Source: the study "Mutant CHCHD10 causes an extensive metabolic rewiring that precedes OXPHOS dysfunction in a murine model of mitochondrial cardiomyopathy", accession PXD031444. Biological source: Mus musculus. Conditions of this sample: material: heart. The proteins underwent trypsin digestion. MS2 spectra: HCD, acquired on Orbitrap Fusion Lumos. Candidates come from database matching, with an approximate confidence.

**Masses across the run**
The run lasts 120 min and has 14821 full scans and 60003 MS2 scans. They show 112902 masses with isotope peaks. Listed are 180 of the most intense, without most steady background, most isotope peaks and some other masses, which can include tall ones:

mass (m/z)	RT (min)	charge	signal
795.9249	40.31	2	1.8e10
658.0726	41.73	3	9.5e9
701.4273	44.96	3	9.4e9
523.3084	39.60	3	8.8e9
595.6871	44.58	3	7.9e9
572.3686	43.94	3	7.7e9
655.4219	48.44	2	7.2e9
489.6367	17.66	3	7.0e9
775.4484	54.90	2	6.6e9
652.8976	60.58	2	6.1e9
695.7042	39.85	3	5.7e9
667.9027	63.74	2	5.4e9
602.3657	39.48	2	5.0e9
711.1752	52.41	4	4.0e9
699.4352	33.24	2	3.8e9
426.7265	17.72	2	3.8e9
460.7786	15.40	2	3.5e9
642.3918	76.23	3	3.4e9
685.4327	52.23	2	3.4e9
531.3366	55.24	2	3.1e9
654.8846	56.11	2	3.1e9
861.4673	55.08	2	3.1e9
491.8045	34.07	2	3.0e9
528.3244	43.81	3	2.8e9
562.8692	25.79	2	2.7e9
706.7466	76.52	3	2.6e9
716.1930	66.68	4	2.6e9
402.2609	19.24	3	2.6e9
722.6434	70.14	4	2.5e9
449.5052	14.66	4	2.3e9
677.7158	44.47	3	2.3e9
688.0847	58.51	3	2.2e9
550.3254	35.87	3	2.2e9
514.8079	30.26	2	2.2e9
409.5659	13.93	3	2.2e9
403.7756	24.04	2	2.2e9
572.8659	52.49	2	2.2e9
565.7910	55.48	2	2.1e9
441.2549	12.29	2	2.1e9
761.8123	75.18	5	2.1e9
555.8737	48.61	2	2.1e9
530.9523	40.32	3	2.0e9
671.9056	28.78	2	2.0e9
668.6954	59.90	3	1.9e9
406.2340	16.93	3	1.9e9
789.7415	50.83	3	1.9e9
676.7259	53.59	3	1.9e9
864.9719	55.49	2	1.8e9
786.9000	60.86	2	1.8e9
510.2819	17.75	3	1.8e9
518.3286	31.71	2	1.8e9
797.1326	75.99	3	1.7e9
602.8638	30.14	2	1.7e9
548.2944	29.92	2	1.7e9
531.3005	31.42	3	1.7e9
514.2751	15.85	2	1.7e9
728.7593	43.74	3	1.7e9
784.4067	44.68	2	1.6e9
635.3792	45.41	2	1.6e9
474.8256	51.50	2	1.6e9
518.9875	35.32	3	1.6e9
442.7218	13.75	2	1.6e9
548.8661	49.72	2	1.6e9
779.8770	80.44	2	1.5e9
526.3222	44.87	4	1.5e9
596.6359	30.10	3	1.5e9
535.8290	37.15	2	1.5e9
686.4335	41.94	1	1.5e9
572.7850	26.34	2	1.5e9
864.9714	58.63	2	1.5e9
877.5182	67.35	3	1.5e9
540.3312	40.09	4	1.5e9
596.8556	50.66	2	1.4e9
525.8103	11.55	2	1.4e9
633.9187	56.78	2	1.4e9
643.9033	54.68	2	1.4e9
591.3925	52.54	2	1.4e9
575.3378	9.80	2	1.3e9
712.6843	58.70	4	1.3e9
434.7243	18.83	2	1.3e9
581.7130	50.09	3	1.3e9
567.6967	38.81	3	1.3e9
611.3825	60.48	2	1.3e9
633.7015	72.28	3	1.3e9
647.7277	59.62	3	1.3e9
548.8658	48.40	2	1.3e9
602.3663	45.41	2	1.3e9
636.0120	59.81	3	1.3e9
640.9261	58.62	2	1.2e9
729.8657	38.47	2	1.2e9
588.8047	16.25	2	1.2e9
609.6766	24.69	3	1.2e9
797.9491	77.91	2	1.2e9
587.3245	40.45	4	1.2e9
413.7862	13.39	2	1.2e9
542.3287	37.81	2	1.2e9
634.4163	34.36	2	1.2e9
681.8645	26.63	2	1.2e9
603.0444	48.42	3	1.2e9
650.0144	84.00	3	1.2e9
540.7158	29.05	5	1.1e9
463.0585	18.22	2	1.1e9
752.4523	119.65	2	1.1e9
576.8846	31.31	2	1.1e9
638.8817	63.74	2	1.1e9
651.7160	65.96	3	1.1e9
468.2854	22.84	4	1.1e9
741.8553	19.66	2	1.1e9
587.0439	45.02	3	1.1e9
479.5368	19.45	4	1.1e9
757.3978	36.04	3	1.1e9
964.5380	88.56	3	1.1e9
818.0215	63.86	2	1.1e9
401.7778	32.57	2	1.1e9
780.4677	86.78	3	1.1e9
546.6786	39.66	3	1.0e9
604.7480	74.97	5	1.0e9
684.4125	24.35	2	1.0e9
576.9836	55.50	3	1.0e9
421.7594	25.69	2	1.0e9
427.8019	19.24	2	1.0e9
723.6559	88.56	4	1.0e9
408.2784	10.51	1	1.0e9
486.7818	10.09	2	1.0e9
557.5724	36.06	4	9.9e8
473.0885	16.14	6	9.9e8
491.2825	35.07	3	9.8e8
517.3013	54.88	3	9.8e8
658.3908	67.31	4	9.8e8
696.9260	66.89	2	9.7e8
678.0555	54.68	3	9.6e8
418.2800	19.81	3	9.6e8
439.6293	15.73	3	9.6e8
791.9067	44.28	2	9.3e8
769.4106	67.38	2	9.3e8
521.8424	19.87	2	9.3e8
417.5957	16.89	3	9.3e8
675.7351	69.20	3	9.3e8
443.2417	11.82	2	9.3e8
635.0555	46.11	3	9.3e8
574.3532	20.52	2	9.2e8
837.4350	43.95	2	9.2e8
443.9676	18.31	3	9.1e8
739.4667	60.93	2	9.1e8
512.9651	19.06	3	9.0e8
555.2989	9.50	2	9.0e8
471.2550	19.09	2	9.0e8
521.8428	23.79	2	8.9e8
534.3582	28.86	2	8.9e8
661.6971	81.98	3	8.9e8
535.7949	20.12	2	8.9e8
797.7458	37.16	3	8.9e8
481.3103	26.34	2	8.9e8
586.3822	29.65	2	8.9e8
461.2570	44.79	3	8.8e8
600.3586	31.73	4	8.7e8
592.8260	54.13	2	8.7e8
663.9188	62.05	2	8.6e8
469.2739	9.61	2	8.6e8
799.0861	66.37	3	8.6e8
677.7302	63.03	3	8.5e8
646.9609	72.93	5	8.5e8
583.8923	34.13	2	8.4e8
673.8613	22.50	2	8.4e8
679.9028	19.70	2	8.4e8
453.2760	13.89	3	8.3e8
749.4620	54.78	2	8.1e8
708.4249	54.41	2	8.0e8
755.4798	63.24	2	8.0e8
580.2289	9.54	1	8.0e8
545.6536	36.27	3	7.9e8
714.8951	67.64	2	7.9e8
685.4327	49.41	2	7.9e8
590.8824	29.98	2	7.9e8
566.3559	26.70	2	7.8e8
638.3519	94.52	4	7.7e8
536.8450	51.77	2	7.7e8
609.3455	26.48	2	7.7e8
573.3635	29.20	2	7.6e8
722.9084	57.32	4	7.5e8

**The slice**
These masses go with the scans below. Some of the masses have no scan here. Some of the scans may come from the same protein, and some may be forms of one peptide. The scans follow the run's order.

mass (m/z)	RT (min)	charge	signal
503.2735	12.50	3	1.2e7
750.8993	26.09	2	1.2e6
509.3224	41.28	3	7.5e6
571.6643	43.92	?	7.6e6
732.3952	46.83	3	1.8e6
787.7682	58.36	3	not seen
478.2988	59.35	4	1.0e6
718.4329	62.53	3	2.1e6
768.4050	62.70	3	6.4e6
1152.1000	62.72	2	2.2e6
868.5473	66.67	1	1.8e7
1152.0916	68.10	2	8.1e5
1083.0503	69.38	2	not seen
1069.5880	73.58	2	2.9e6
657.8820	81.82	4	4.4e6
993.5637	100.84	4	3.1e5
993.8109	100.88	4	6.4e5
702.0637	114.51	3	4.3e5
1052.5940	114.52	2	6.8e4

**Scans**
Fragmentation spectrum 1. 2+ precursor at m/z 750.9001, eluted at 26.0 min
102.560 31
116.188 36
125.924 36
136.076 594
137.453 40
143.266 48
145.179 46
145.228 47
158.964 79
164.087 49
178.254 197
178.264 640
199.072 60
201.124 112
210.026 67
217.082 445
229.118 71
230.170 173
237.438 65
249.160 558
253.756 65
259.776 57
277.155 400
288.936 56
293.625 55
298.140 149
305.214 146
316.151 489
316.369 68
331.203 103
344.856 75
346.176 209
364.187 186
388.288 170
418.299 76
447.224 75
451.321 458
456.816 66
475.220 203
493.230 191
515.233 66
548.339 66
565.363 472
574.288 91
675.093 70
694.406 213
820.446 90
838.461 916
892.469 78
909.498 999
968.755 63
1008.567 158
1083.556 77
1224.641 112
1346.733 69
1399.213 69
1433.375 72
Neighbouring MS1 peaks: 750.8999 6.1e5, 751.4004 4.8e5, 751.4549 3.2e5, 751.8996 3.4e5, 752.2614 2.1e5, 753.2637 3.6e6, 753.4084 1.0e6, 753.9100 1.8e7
Ion assignments:
909.498,y6
838.461,y5
136.076,Imm-Y
249.160,a2
316.151,int. SEV
565.363,y2
451.321,y1
217.082,int. SE
277.155,b2
694.406,y3
346.176,b3-H2O
475.220,b4-H2O
493.230,b4
364.187,b3
1008.567,y7
298.140,int. SEV-H2O
305.214,cleaved tag
201.124,int. LS
1224.641,y9
574.288,b5-H2O
820.446,y5-H2O
892.469,y6-NH3
229.118,int. EV
548.339,y2-NH3
199.072,int. SE-H2O
Peptide candidates:
- YLSEVASGENK[TMTpro]: 99%

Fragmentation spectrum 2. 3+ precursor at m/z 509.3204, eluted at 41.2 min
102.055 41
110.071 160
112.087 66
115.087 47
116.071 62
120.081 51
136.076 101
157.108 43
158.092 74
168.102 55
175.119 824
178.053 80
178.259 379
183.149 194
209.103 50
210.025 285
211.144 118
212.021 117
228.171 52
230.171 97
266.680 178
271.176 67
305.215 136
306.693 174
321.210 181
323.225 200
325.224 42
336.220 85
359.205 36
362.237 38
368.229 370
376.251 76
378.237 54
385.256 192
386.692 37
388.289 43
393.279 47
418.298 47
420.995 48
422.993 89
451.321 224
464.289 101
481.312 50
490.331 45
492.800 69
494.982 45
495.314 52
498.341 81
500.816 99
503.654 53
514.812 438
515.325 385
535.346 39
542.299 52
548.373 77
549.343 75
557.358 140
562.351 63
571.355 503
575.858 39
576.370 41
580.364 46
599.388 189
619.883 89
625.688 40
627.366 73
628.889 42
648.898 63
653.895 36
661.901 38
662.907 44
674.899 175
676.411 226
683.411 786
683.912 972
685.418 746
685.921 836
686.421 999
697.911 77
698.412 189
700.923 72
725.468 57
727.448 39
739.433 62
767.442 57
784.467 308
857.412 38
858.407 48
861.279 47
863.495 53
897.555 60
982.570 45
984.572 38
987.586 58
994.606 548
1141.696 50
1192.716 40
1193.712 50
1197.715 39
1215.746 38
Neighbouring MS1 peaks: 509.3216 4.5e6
Ion assignments:
175.119,y1
994.606,y9
571.355,b8++
514.812,b7++
515.325,b2-NH3
368.229,y3-NH3
784.467,y7
385.256,y3
599.388,y5
266.680,b2++
306.693,b3-NH3++
305.215,cleaved tag
464.289,b6++
619.883,b9++
498.341,y4
376.251,b1
158.092,y1-NH3
271.176,y2-NH3
112.087,Imm-R-NH3
562.351,b8-H2O++
897.555,y8
767.442,y7-NH3
725.468,b4-NH3
481.312,y4-NH3
1141.696,b8
157.108,y1-H2O
727.448,y6
575.858,y10++
Peptide candidates:
- [TMTpro]-ARPLGQTLPLR: 99%

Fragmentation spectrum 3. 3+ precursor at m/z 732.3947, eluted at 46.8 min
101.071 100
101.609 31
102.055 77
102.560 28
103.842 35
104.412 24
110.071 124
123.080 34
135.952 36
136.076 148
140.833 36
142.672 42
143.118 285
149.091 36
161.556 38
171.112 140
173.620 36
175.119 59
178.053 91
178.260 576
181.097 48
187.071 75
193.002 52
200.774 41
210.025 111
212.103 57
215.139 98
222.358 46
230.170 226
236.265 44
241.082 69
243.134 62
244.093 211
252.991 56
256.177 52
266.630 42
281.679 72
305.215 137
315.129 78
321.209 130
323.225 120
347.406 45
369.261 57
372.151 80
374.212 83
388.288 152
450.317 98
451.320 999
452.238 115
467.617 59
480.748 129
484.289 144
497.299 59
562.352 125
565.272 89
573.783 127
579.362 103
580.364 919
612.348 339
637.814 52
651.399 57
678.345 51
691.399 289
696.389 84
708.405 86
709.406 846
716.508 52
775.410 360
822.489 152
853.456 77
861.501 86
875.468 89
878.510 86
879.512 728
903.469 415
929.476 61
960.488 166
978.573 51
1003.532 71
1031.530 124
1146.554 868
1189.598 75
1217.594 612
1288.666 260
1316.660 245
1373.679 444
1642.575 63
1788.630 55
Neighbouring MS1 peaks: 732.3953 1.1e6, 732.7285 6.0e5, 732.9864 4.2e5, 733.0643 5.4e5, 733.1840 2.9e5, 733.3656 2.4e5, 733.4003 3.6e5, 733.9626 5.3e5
Ion assignments:
451.320,y1
580.364,y2
1146.554,b10
709.406,y3
879.512,y5
1217.594,b11
1373.679,b13
903.469,b7
775.410,b6
612.348,b5
691.399,y3-H2O
143.118,int. AV-CO
1288.666,a12
1316.660,b12
244.093,int. DQ
960.488,b8
822.489,y4
136.076,Imm-Y
484.289,b4
171.112,int. AV
305.215,cleaved tag
480.748,b8++
573.783,b10++
562.352,y2-H2O
1031.530,b9
452.238,b7++
101.071,Imm-Q
215.139,int. LE-CO
565.272,b10-NH3++
861.501,y5-H2O
372.151,int. QGAD
315.129,int. GADA
102.055,Imm-E
187.071,int. AD
1189.598,a11
281.679,y2-H2O++
1003.532,a9
243.134,int. LE
369.261,b3
256.177,b2
978.573,y6
678.345,b13-H2O++
Peptide candidates:
- VRIDQYQGADAVGLEEK[TMTpro]: 99%

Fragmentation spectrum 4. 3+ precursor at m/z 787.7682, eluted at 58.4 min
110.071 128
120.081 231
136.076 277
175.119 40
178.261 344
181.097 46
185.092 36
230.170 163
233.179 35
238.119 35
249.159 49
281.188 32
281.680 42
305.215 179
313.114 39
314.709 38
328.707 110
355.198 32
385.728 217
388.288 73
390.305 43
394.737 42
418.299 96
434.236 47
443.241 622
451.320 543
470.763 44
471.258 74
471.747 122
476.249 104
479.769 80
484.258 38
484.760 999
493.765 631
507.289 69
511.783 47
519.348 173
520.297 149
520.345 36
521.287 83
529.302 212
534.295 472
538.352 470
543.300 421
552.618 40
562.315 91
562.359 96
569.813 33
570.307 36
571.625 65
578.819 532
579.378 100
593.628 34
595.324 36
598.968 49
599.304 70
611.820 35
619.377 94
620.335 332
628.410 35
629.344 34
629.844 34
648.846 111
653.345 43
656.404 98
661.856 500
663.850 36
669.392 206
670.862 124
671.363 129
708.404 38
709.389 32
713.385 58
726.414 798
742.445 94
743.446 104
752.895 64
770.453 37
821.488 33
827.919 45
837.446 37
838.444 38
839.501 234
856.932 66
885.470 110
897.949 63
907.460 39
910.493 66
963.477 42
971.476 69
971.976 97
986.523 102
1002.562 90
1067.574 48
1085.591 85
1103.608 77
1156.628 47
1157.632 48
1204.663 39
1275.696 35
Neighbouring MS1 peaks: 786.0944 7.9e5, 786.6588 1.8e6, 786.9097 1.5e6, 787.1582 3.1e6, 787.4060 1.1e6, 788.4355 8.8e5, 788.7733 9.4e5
Ion assignments:
484.760,b6-H2O++
726.414,y4
493.765,b6++
443.241,b5++
451.320,y1
578.819,b8++
534.295,b7-H2O++
538.352,y2
543.300,b7++
620.335,b9-H2O++
136.076,Imm-Y
839.501,y5
385.728,b4++
669.392,y3
305.215,cleaved tag
519.348,b2
671.363,b10-H2O++ isotope
110.071,Imm-H
670.862,b10-H2O++
885.470,b5
328.707,b3++
986.523,b6
656.404,b3
418.299,b1
1002.562,y6
1085.591,b7
1103.608,y7
1157.632,b8 isotope
1067.574,b7-H2O
434.236,b5-H2O++
1156.628,b8
390.305,a1
963.477,y15-NH3++
1204.663,y8
708.404,y4-H2O
837.446,b13-H2O++
770.453,b4
570.307,b8-NH3++
520.345,y2-H2O
1275.696,y9
628.410,a3
629.844,y9-NH3++
629.344,b9++
821.488,y5-H2O
569.813,b8-H2O++
709.389,y4-NH3
355.198,y4-NH3++
Peptide candidates:
- [TMTpro]-LTHNDTVATTYLGMSK[TMTpro] isolated at M+1: 99%

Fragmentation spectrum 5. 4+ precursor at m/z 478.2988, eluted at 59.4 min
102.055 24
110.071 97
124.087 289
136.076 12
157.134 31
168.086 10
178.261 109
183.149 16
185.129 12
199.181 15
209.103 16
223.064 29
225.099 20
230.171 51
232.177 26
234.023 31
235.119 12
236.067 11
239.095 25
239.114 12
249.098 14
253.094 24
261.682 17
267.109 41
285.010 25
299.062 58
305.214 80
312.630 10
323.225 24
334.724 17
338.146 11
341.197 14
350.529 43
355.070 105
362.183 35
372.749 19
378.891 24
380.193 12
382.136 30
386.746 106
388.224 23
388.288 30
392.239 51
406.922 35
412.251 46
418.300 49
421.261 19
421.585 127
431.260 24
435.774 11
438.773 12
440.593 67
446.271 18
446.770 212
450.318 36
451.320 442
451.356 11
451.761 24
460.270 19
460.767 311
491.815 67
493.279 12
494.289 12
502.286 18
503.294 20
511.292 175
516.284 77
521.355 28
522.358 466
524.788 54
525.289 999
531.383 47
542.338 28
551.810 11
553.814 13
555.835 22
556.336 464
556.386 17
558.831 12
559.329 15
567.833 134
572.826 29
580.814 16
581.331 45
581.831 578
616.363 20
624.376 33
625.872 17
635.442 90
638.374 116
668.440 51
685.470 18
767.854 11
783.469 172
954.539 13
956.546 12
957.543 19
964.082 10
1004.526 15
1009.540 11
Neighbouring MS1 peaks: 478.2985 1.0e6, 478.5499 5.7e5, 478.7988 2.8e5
Ion assignments:
525.289,b6++
581.831,b7++
522.358,y2
451.320,y1
460.767,b5++
783.469,b4
638.374,b8++
110.071,Imm-H
635.442,y3
305.214,cleaved tag
516.284,b6-H2O++
392.239,b4++
668.440,b3
418.300,b1
531.383,b2
350.529,b6+++
267.109,int. HE
362.183,int. HEL-H2O
157.134,int. LA-CO
382.136,int. DHE
572.826,b7-H2O++
102.055,Imm-E
451.761,b5-H2O++
253.094,int. HD
388.224,b7+++
225.099,int. HD-CO
261.682,y2++
334.724,b3++
249.098,int. HE-H2O
185.129,int. LA
493.279,int. HELL
380.193,int. HEL
239.114,int. HE-CO
Peptide candidates:
- [TMTpro]-LLHDHELLLAK[TMTpro]: 99%

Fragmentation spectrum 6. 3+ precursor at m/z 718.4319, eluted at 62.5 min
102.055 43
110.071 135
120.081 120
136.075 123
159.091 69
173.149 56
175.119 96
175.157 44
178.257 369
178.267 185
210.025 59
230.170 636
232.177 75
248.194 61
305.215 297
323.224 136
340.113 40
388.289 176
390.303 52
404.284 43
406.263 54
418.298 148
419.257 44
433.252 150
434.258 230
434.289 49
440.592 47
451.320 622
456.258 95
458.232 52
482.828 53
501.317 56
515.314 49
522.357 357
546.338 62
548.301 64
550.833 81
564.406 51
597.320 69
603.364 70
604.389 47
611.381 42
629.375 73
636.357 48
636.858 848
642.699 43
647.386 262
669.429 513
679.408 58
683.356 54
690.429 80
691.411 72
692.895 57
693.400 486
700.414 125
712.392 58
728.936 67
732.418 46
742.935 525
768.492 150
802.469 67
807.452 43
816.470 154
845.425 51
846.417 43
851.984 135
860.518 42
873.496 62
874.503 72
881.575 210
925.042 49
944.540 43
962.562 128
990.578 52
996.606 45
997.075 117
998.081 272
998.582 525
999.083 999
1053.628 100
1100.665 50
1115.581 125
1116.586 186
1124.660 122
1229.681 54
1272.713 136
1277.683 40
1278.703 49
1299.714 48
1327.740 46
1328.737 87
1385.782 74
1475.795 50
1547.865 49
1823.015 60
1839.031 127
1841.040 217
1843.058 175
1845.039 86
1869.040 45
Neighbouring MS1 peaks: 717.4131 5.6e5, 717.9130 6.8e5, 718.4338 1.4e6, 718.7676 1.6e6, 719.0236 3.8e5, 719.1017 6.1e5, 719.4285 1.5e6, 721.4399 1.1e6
Ion assignments:
636.858,b6++
451.320,y1
742.935,b8++
669.429,y3
693.400,b7++
522.357,y2
305.215,cleaved tag
434.258,b1
881.575,y5
816.470,b9++
768.492,y4
1272.713,b6
851.984,b10++
136.075,Imm-Y
1124.660,y8
120.081,Imm-F
1053.628,y7
550.833,b4++
1385.782,b7
597.320,b2
406.263,a1
1100.665,b4
434.289,y1-NH3
515.314,b3++
996.606,y6
102.055,Imm-E
860.518,y10++
Peptide candidates:
- [TMTpro]-EYK[TMTpro]AGDLVFAK[TMTpro]: 99%

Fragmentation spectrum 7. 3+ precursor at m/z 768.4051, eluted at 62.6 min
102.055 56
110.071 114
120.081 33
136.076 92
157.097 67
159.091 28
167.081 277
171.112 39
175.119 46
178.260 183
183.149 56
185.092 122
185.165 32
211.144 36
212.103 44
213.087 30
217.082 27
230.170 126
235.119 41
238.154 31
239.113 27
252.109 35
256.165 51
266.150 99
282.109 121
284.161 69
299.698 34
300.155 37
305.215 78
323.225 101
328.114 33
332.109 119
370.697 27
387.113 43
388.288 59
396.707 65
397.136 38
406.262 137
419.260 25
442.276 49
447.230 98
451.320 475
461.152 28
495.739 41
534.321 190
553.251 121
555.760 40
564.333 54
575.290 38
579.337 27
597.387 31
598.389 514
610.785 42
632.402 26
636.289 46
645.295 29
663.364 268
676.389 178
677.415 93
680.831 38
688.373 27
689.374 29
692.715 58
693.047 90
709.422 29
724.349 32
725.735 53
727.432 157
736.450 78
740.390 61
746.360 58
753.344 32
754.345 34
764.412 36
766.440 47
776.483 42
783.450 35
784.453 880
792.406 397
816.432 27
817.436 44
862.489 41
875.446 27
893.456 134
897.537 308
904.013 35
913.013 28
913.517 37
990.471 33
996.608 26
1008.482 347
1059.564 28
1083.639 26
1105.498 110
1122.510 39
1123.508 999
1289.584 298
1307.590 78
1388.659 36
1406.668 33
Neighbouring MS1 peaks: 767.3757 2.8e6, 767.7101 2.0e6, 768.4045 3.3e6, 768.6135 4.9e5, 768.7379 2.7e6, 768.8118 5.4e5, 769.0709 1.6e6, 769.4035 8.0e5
Ion assignments:
1123.508,b7
784.453,y4
598.389,y2
451.320,y1
792.406,b4
1008.482,b6
897.537,y5
1289.584,b9-H2O
167.081,int. PS-H2O
663.364,b3
534.321,b2
727.432,y3
406.262,b1
893.456,b5
185.092,int. PS
332.109,int. TDD
1105.498,b7-H2O
266.150,int. PSV-H2O
305.215,cleaved tag
1307.590,b9
284.161,int. PSV
157.097,int. PS-CO
102.055,Imm-E
766.440,y4-H2O
171.112,int. IG
300.155,int. IGE
1388.659,b10-H2O
764.412,a4
299.698,y2++
990.471,b6-H2O
328.114,int. DDP
1406.668,b10
120.081,Imm-F
213.087,int. DP
709.422,y3-H2O
461.152,int. ETDD
875.446,b5-H2O
217.082,int. TD
996.608,y6
1083.639,y7
Peptide candidates:
- [TMTpro]-TQEETDDPSVIGEFK[TMTpro]: 99%

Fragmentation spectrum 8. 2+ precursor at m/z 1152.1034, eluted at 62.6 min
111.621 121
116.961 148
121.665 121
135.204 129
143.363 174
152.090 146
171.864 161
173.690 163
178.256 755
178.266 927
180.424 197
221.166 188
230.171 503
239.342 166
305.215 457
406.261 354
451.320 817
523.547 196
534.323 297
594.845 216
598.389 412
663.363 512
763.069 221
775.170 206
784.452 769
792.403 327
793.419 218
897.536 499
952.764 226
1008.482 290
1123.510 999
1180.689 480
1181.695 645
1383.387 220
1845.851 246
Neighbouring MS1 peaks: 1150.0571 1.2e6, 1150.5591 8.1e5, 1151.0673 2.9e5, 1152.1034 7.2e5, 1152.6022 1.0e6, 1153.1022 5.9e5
Same neutral mass as scan 7, in a different charge state and at about the same time. Recurring here: scan 7's b3, b4, b6, b7, y1, y2, y4 and y5.
Ion assignments:
1123.510,b7
451.320,y1
784.452,y4
1181.695,y8 isotope
663.363,b3
897.536,y5
1180.689,y8
305.215,cleaved tag
598.389,y2
406.261,b1
792.403,b4
534.323,b2
1008.482,b6
Peptide candidates:
- [TMTpro]-TQEETDDPSVIGEFK[TMTpro]: 99%

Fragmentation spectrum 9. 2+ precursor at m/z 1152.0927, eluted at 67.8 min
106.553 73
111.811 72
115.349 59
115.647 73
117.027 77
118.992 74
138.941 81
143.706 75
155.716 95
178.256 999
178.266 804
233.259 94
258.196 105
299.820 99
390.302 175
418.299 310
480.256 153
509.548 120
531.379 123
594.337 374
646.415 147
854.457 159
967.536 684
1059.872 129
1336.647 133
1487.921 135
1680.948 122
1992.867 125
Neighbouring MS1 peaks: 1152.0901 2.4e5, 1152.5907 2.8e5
Ion assignments:
967.536,y8
594.337,y5
418.299,b1
390.302,a1
854.457,y7
480.256,y4-NH3
646.415,b3
1336.647,b9
531.379,b2
Peptide candidates:
- [TMTpro]-ILDETEDTDLPYPPPQR: 90%

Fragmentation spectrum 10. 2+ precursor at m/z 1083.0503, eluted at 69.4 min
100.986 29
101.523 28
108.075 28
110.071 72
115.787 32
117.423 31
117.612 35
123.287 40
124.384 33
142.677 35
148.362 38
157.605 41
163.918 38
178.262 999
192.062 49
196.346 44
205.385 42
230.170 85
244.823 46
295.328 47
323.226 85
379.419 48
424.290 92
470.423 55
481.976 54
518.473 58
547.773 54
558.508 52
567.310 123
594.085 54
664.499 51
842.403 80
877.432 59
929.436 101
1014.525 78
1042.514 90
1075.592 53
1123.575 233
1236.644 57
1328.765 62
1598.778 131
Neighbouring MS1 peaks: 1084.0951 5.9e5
Ion assignments:
1123.575,y10
1598.778,y14
567.310,b2
929.436,b5
424.290,a1
1042.514,b6
842.403,y7
1014.525,a6
1236.644,y11
Peptide candidates:
- [TMTpro]-FDTTC[Carbamidomethyl]LPLASTTQYSR: 90%

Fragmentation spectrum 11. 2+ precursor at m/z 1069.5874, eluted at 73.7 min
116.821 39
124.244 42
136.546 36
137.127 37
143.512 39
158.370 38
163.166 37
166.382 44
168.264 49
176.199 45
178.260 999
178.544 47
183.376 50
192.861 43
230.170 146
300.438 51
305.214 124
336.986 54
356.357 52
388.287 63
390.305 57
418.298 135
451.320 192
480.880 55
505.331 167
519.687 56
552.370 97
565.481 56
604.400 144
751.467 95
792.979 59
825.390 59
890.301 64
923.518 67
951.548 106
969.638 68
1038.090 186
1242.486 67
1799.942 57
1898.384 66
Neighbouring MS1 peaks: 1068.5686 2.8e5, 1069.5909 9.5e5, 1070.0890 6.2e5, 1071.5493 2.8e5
Ion assignments:
451.320,y1
505.331,b2
604.400,b3
418.298,b1
305.214,cleaved tag
951.548,b6
552.370,y2
751.467,b4
923.518,y5
390.305,a1
Peptide candidates:
- [TMTpro]-LSVFAETYENQTK[TMTpro]: 99%

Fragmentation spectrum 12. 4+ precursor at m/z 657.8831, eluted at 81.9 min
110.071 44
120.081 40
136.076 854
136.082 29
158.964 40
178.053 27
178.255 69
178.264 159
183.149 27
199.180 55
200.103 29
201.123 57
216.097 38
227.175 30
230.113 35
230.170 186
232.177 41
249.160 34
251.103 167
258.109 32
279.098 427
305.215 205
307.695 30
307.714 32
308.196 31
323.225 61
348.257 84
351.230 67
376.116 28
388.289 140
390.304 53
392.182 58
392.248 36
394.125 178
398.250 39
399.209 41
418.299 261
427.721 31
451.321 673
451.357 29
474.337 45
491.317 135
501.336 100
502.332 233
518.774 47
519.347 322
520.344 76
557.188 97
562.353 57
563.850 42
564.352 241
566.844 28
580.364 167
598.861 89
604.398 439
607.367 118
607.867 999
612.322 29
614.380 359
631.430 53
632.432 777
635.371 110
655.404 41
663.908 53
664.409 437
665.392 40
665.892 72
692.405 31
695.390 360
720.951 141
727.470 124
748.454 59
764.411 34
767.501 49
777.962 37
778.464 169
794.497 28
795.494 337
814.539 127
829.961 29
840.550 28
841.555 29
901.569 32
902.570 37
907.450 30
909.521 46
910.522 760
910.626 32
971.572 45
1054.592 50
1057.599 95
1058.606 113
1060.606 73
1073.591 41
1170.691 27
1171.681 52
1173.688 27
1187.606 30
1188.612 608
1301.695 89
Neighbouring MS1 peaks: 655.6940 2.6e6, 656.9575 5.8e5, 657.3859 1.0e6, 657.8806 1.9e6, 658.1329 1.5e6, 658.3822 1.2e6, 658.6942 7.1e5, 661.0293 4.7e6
Ion assignments:
607.867,y5++
136.076,Imm-Y
632.432,b3
910.522,b5
451.321,y1
1188.612,b7
664.409,y6++
279.098,int. YD
695.390,y3
795.494,b4
519.347,b2
418.299,b1
564.352,y4++
502.332,int. SK[TMTpro]-H2O
305.215,cleaved tag
394.125,int. DYD
778.464,y8++
580.364,y2
251.103,int. YD-CO
720.951,y7++
635.371,int. SK[TMTpro]D
501.336,b2-H2O
557.188,int. YDYD
1301.695,b8
598.861,y5-H2O++
520.344,int. SK[TMTpro]
748.454,int. LSK[TMTpro]D
392.182,int. LYD
201.123,int. LS
562.353,y2-H2O
199.180,int. LL-CO
390.304,a1
767.501,a4
1073.591,b6
655.404,y6-H2O++
764.411,int. SK[TMTpro]DE
227.175,int. LL
Peptide candidates:
- [TMTpro]-ITLYDYDLLSK[TMTpro]DEK[TMTpro]: 99%

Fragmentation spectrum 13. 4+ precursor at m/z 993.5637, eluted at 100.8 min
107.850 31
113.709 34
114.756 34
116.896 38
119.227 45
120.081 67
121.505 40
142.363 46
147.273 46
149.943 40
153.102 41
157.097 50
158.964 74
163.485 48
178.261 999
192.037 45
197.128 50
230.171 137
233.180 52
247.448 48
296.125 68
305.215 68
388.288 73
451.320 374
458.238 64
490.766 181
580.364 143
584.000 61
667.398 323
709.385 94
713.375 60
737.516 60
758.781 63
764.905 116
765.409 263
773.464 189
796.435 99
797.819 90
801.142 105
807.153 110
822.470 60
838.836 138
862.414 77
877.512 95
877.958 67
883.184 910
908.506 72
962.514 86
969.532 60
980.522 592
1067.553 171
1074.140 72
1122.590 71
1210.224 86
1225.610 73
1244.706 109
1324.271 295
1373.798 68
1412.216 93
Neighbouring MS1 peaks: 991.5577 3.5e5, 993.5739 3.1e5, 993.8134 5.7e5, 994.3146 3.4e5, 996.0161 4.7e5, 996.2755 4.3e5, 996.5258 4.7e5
Ion assignments:
883.184,b18+++
980.522,y6
451.320,y1
667.398,y3
1324.271,b18++
773.464,b15+++
490.766,y6++
1067.553,y7
580.364,y2
807.153,b16+++
796.435,y4
962.514,y6-H2O
1210.224,b16++
1225.610,y9
1373.798,b19++
305.215,cleaved tag
877.958,y14++
737.516,b1
Peptide candidates:
- [TMTpro]-K[TMTpro]VEMSIQEIRPILATTLDVASSPSESEK[TMTpro]: 90%

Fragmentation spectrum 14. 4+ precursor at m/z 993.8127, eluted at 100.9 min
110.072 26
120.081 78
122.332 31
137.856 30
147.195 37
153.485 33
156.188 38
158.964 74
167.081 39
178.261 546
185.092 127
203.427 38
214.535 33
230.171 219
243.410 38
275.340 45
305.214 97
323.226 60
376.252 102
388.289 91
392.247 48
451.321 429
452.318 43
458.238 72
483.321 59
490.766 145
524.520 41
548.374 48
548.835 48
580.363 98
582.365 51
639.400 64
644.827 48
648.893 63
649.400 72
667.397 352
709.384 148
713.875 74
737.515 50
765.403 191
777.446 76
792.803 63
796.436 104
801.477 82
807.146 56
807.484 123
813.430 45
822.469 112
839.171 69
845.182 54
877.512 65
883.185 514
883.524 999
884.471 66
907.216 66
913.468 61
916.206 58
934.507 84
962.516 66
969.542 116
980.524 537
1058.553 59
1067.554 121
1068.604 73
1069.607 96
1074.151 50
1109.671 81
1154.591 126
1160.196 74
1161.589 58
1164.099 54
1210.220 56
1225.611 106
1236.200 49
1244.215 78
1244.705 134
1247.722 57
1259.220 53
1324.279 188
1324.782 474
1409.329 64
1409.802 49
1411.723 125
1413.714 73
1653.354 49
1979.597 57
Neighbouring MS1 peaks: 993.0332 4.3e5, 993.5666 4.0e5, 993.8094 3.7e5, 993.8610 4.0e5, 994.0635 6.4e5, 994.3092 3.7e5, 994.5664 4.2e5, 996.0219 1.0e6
Ion assignments:
883.524,b18+++ isotope
980.524,y6
883.185,b18+++
1324.782,b18++ isotope
451.321,y1
667.397,y3
1324.279,b18++
490.766,y6++
1154.591,y8
807.484,b16+++ isotope
1067.554,y7
1225.611,y9
796.436,y4
580.363,y2
305.214,cleaved tag
777.446,b8++
649.400,b6++ isotope
962.516,y6-H2O
1409.329,b20++
648.893,b6++
913.468,y15++
483.321,b3++
916.206,b19+++
807.146,b16+++
1210.220,b16++
737.515,b1
548.835,b4++
Peptide candidates:
- [TMTpro]-K[TMTpro]VEMSIQEIRPILATTLDVASSPSESEK[TMTpro] isolated at M+1: 99%

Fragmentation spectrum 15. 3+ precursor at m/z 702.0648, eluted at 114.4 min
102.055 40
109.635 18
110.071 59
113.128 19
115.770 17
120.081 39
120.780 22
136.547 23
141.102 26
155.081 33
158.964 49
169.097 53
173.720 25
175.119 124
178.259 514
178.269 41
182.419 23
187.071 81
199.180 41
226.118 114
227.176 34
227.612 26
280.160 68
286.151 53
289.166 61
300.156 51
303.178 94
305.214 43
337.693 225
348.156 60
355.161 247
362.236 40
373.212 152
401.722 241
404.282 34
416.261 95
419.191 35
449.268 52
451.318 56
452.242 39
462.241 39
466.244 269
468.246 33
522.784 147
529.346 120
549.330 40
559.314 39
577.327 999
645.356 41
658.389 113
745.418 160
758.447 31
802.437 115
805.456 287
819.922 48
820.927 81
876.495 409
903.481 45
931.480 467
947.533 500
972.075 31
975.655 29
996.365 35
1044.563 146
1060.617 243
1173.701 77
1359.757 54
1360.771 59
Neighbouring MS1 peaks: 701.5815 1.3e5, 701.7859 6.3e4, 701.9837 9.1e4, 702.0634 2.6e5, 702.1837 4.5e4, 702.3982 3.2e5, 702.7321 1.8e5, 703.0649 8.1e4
Ion assignments:
577.327,b3
947.533,y8
931.480,b7
876.495,y7
805.456,y6
355.161,int. PAGE
1060.617,y9
745.418,b5
1044.563,b8
175.119,y1
529.346,y4
802.437,b6
226.118,int. QP
658.389,y5
416.261,y3
303.178,y2
187.071,int. GE
1173.701,y10
348.156,int. AFE
1360.771,y12 isotope
1359.757,y12
286.151,y2-NH3
169.097,int. PA
449.268,b2
300.156,int. GEL
903.481,a7
305.214,cleaved tag
199.180,int. LL-CO
362.236,b1
102.055,Imm-E
549.330,a3
120.081,Imm-F
559.314,b3-H2O
419.191,int. AAFE
227.176,int. LL
468.246,int. PAGEL
141.102,int. PA-CO
Peptide candidates:
- [TMTpro]-GSQPAGELLAAFELIQR: 99%

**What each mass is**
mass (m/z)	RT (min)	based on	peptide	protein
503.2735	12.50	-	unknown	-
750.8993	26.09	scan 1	YLSEVASGENK[TMTpro]	Ywhab
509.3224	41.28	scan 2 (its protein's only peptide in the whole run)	[TMTpro]-ARPLGQTLPLR	Eml1 (rests on one peptide)
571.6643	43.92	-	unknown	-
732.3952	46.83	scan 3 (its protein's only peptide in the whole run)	VRIDQYQGADAVGLEEK[TMTpro]	Txnl1 (rests on one peptide)
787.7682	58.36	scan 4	[TMTpro]-LTHNDTVATTYLGMSK[TMTpro] isolated at M+1	Dysf
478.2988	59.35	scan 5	[TMTpro]-LLHDHELLLAK[TMTpro]	Ccdc141
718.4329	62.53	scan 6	[TMTpro]-EYK[TMTpro]AGDLVFAK[TMTpro]	Hdgfl3
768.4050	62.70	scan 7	[TMTpro]-TQEETDDPSVIGEFK[TMTpro]	Dysf
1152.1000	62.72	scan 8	[TMTpro]-TQEETDDPSVIGEFK[TMTpro]	Dysf
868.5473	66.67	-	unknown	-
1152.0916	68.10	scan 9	[TMTpro]-ILDETEDTDLPYPPPQR	Dysf
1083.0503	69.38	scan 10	[TMTpro]-FDTTC[Carbamidomethyl]LPLASTTQYSR	Dysf
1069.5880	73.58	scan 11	[TMTpro]-LSVFAETYENQTK[TMTpro]	Dysf
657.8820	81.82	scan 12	[TMTpro]-ITLYDYDLLSK[TMTpro]DEK[TMTpro]	Dysf
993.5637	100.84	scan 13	[TMTpro]-K[TMTpro]VEMSIQEIRPILATTLDVASSPSESEK[TMTpro]	Ccdc141
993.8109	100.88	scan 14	[TMTpro]-K[TMTpro]VEMSIQEIRPILATTLDVASSPSESEK[TMTpro] isolated at M+1	Ccdc141
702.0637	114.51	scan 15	[TMTpro]-GSQPAGELLAAFELIQR	Dysf
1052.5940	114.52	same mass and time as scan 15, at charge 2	[TMTpro]-GSQPAGELLAAFELIQR	Dysf

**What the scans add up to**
- Scans 4, 7, 8, 9, 10, 11, 12 and 15: 7 peptides of Dysferlin (Dysf, Q9ESD7). These scans cover residues 471-486, 626-641, 885-897, 1273-1289, 1308-1324, 1542-1556 and 1655-1668 of its 2090 residues.
- Scans 5, 13 and 14: 2 peptides of Coiled-coil domain-containing protein 141 (Ccdc141, E9Q8Q6). These scans cover residues 63-73 and 469-496 of its 1531 residues.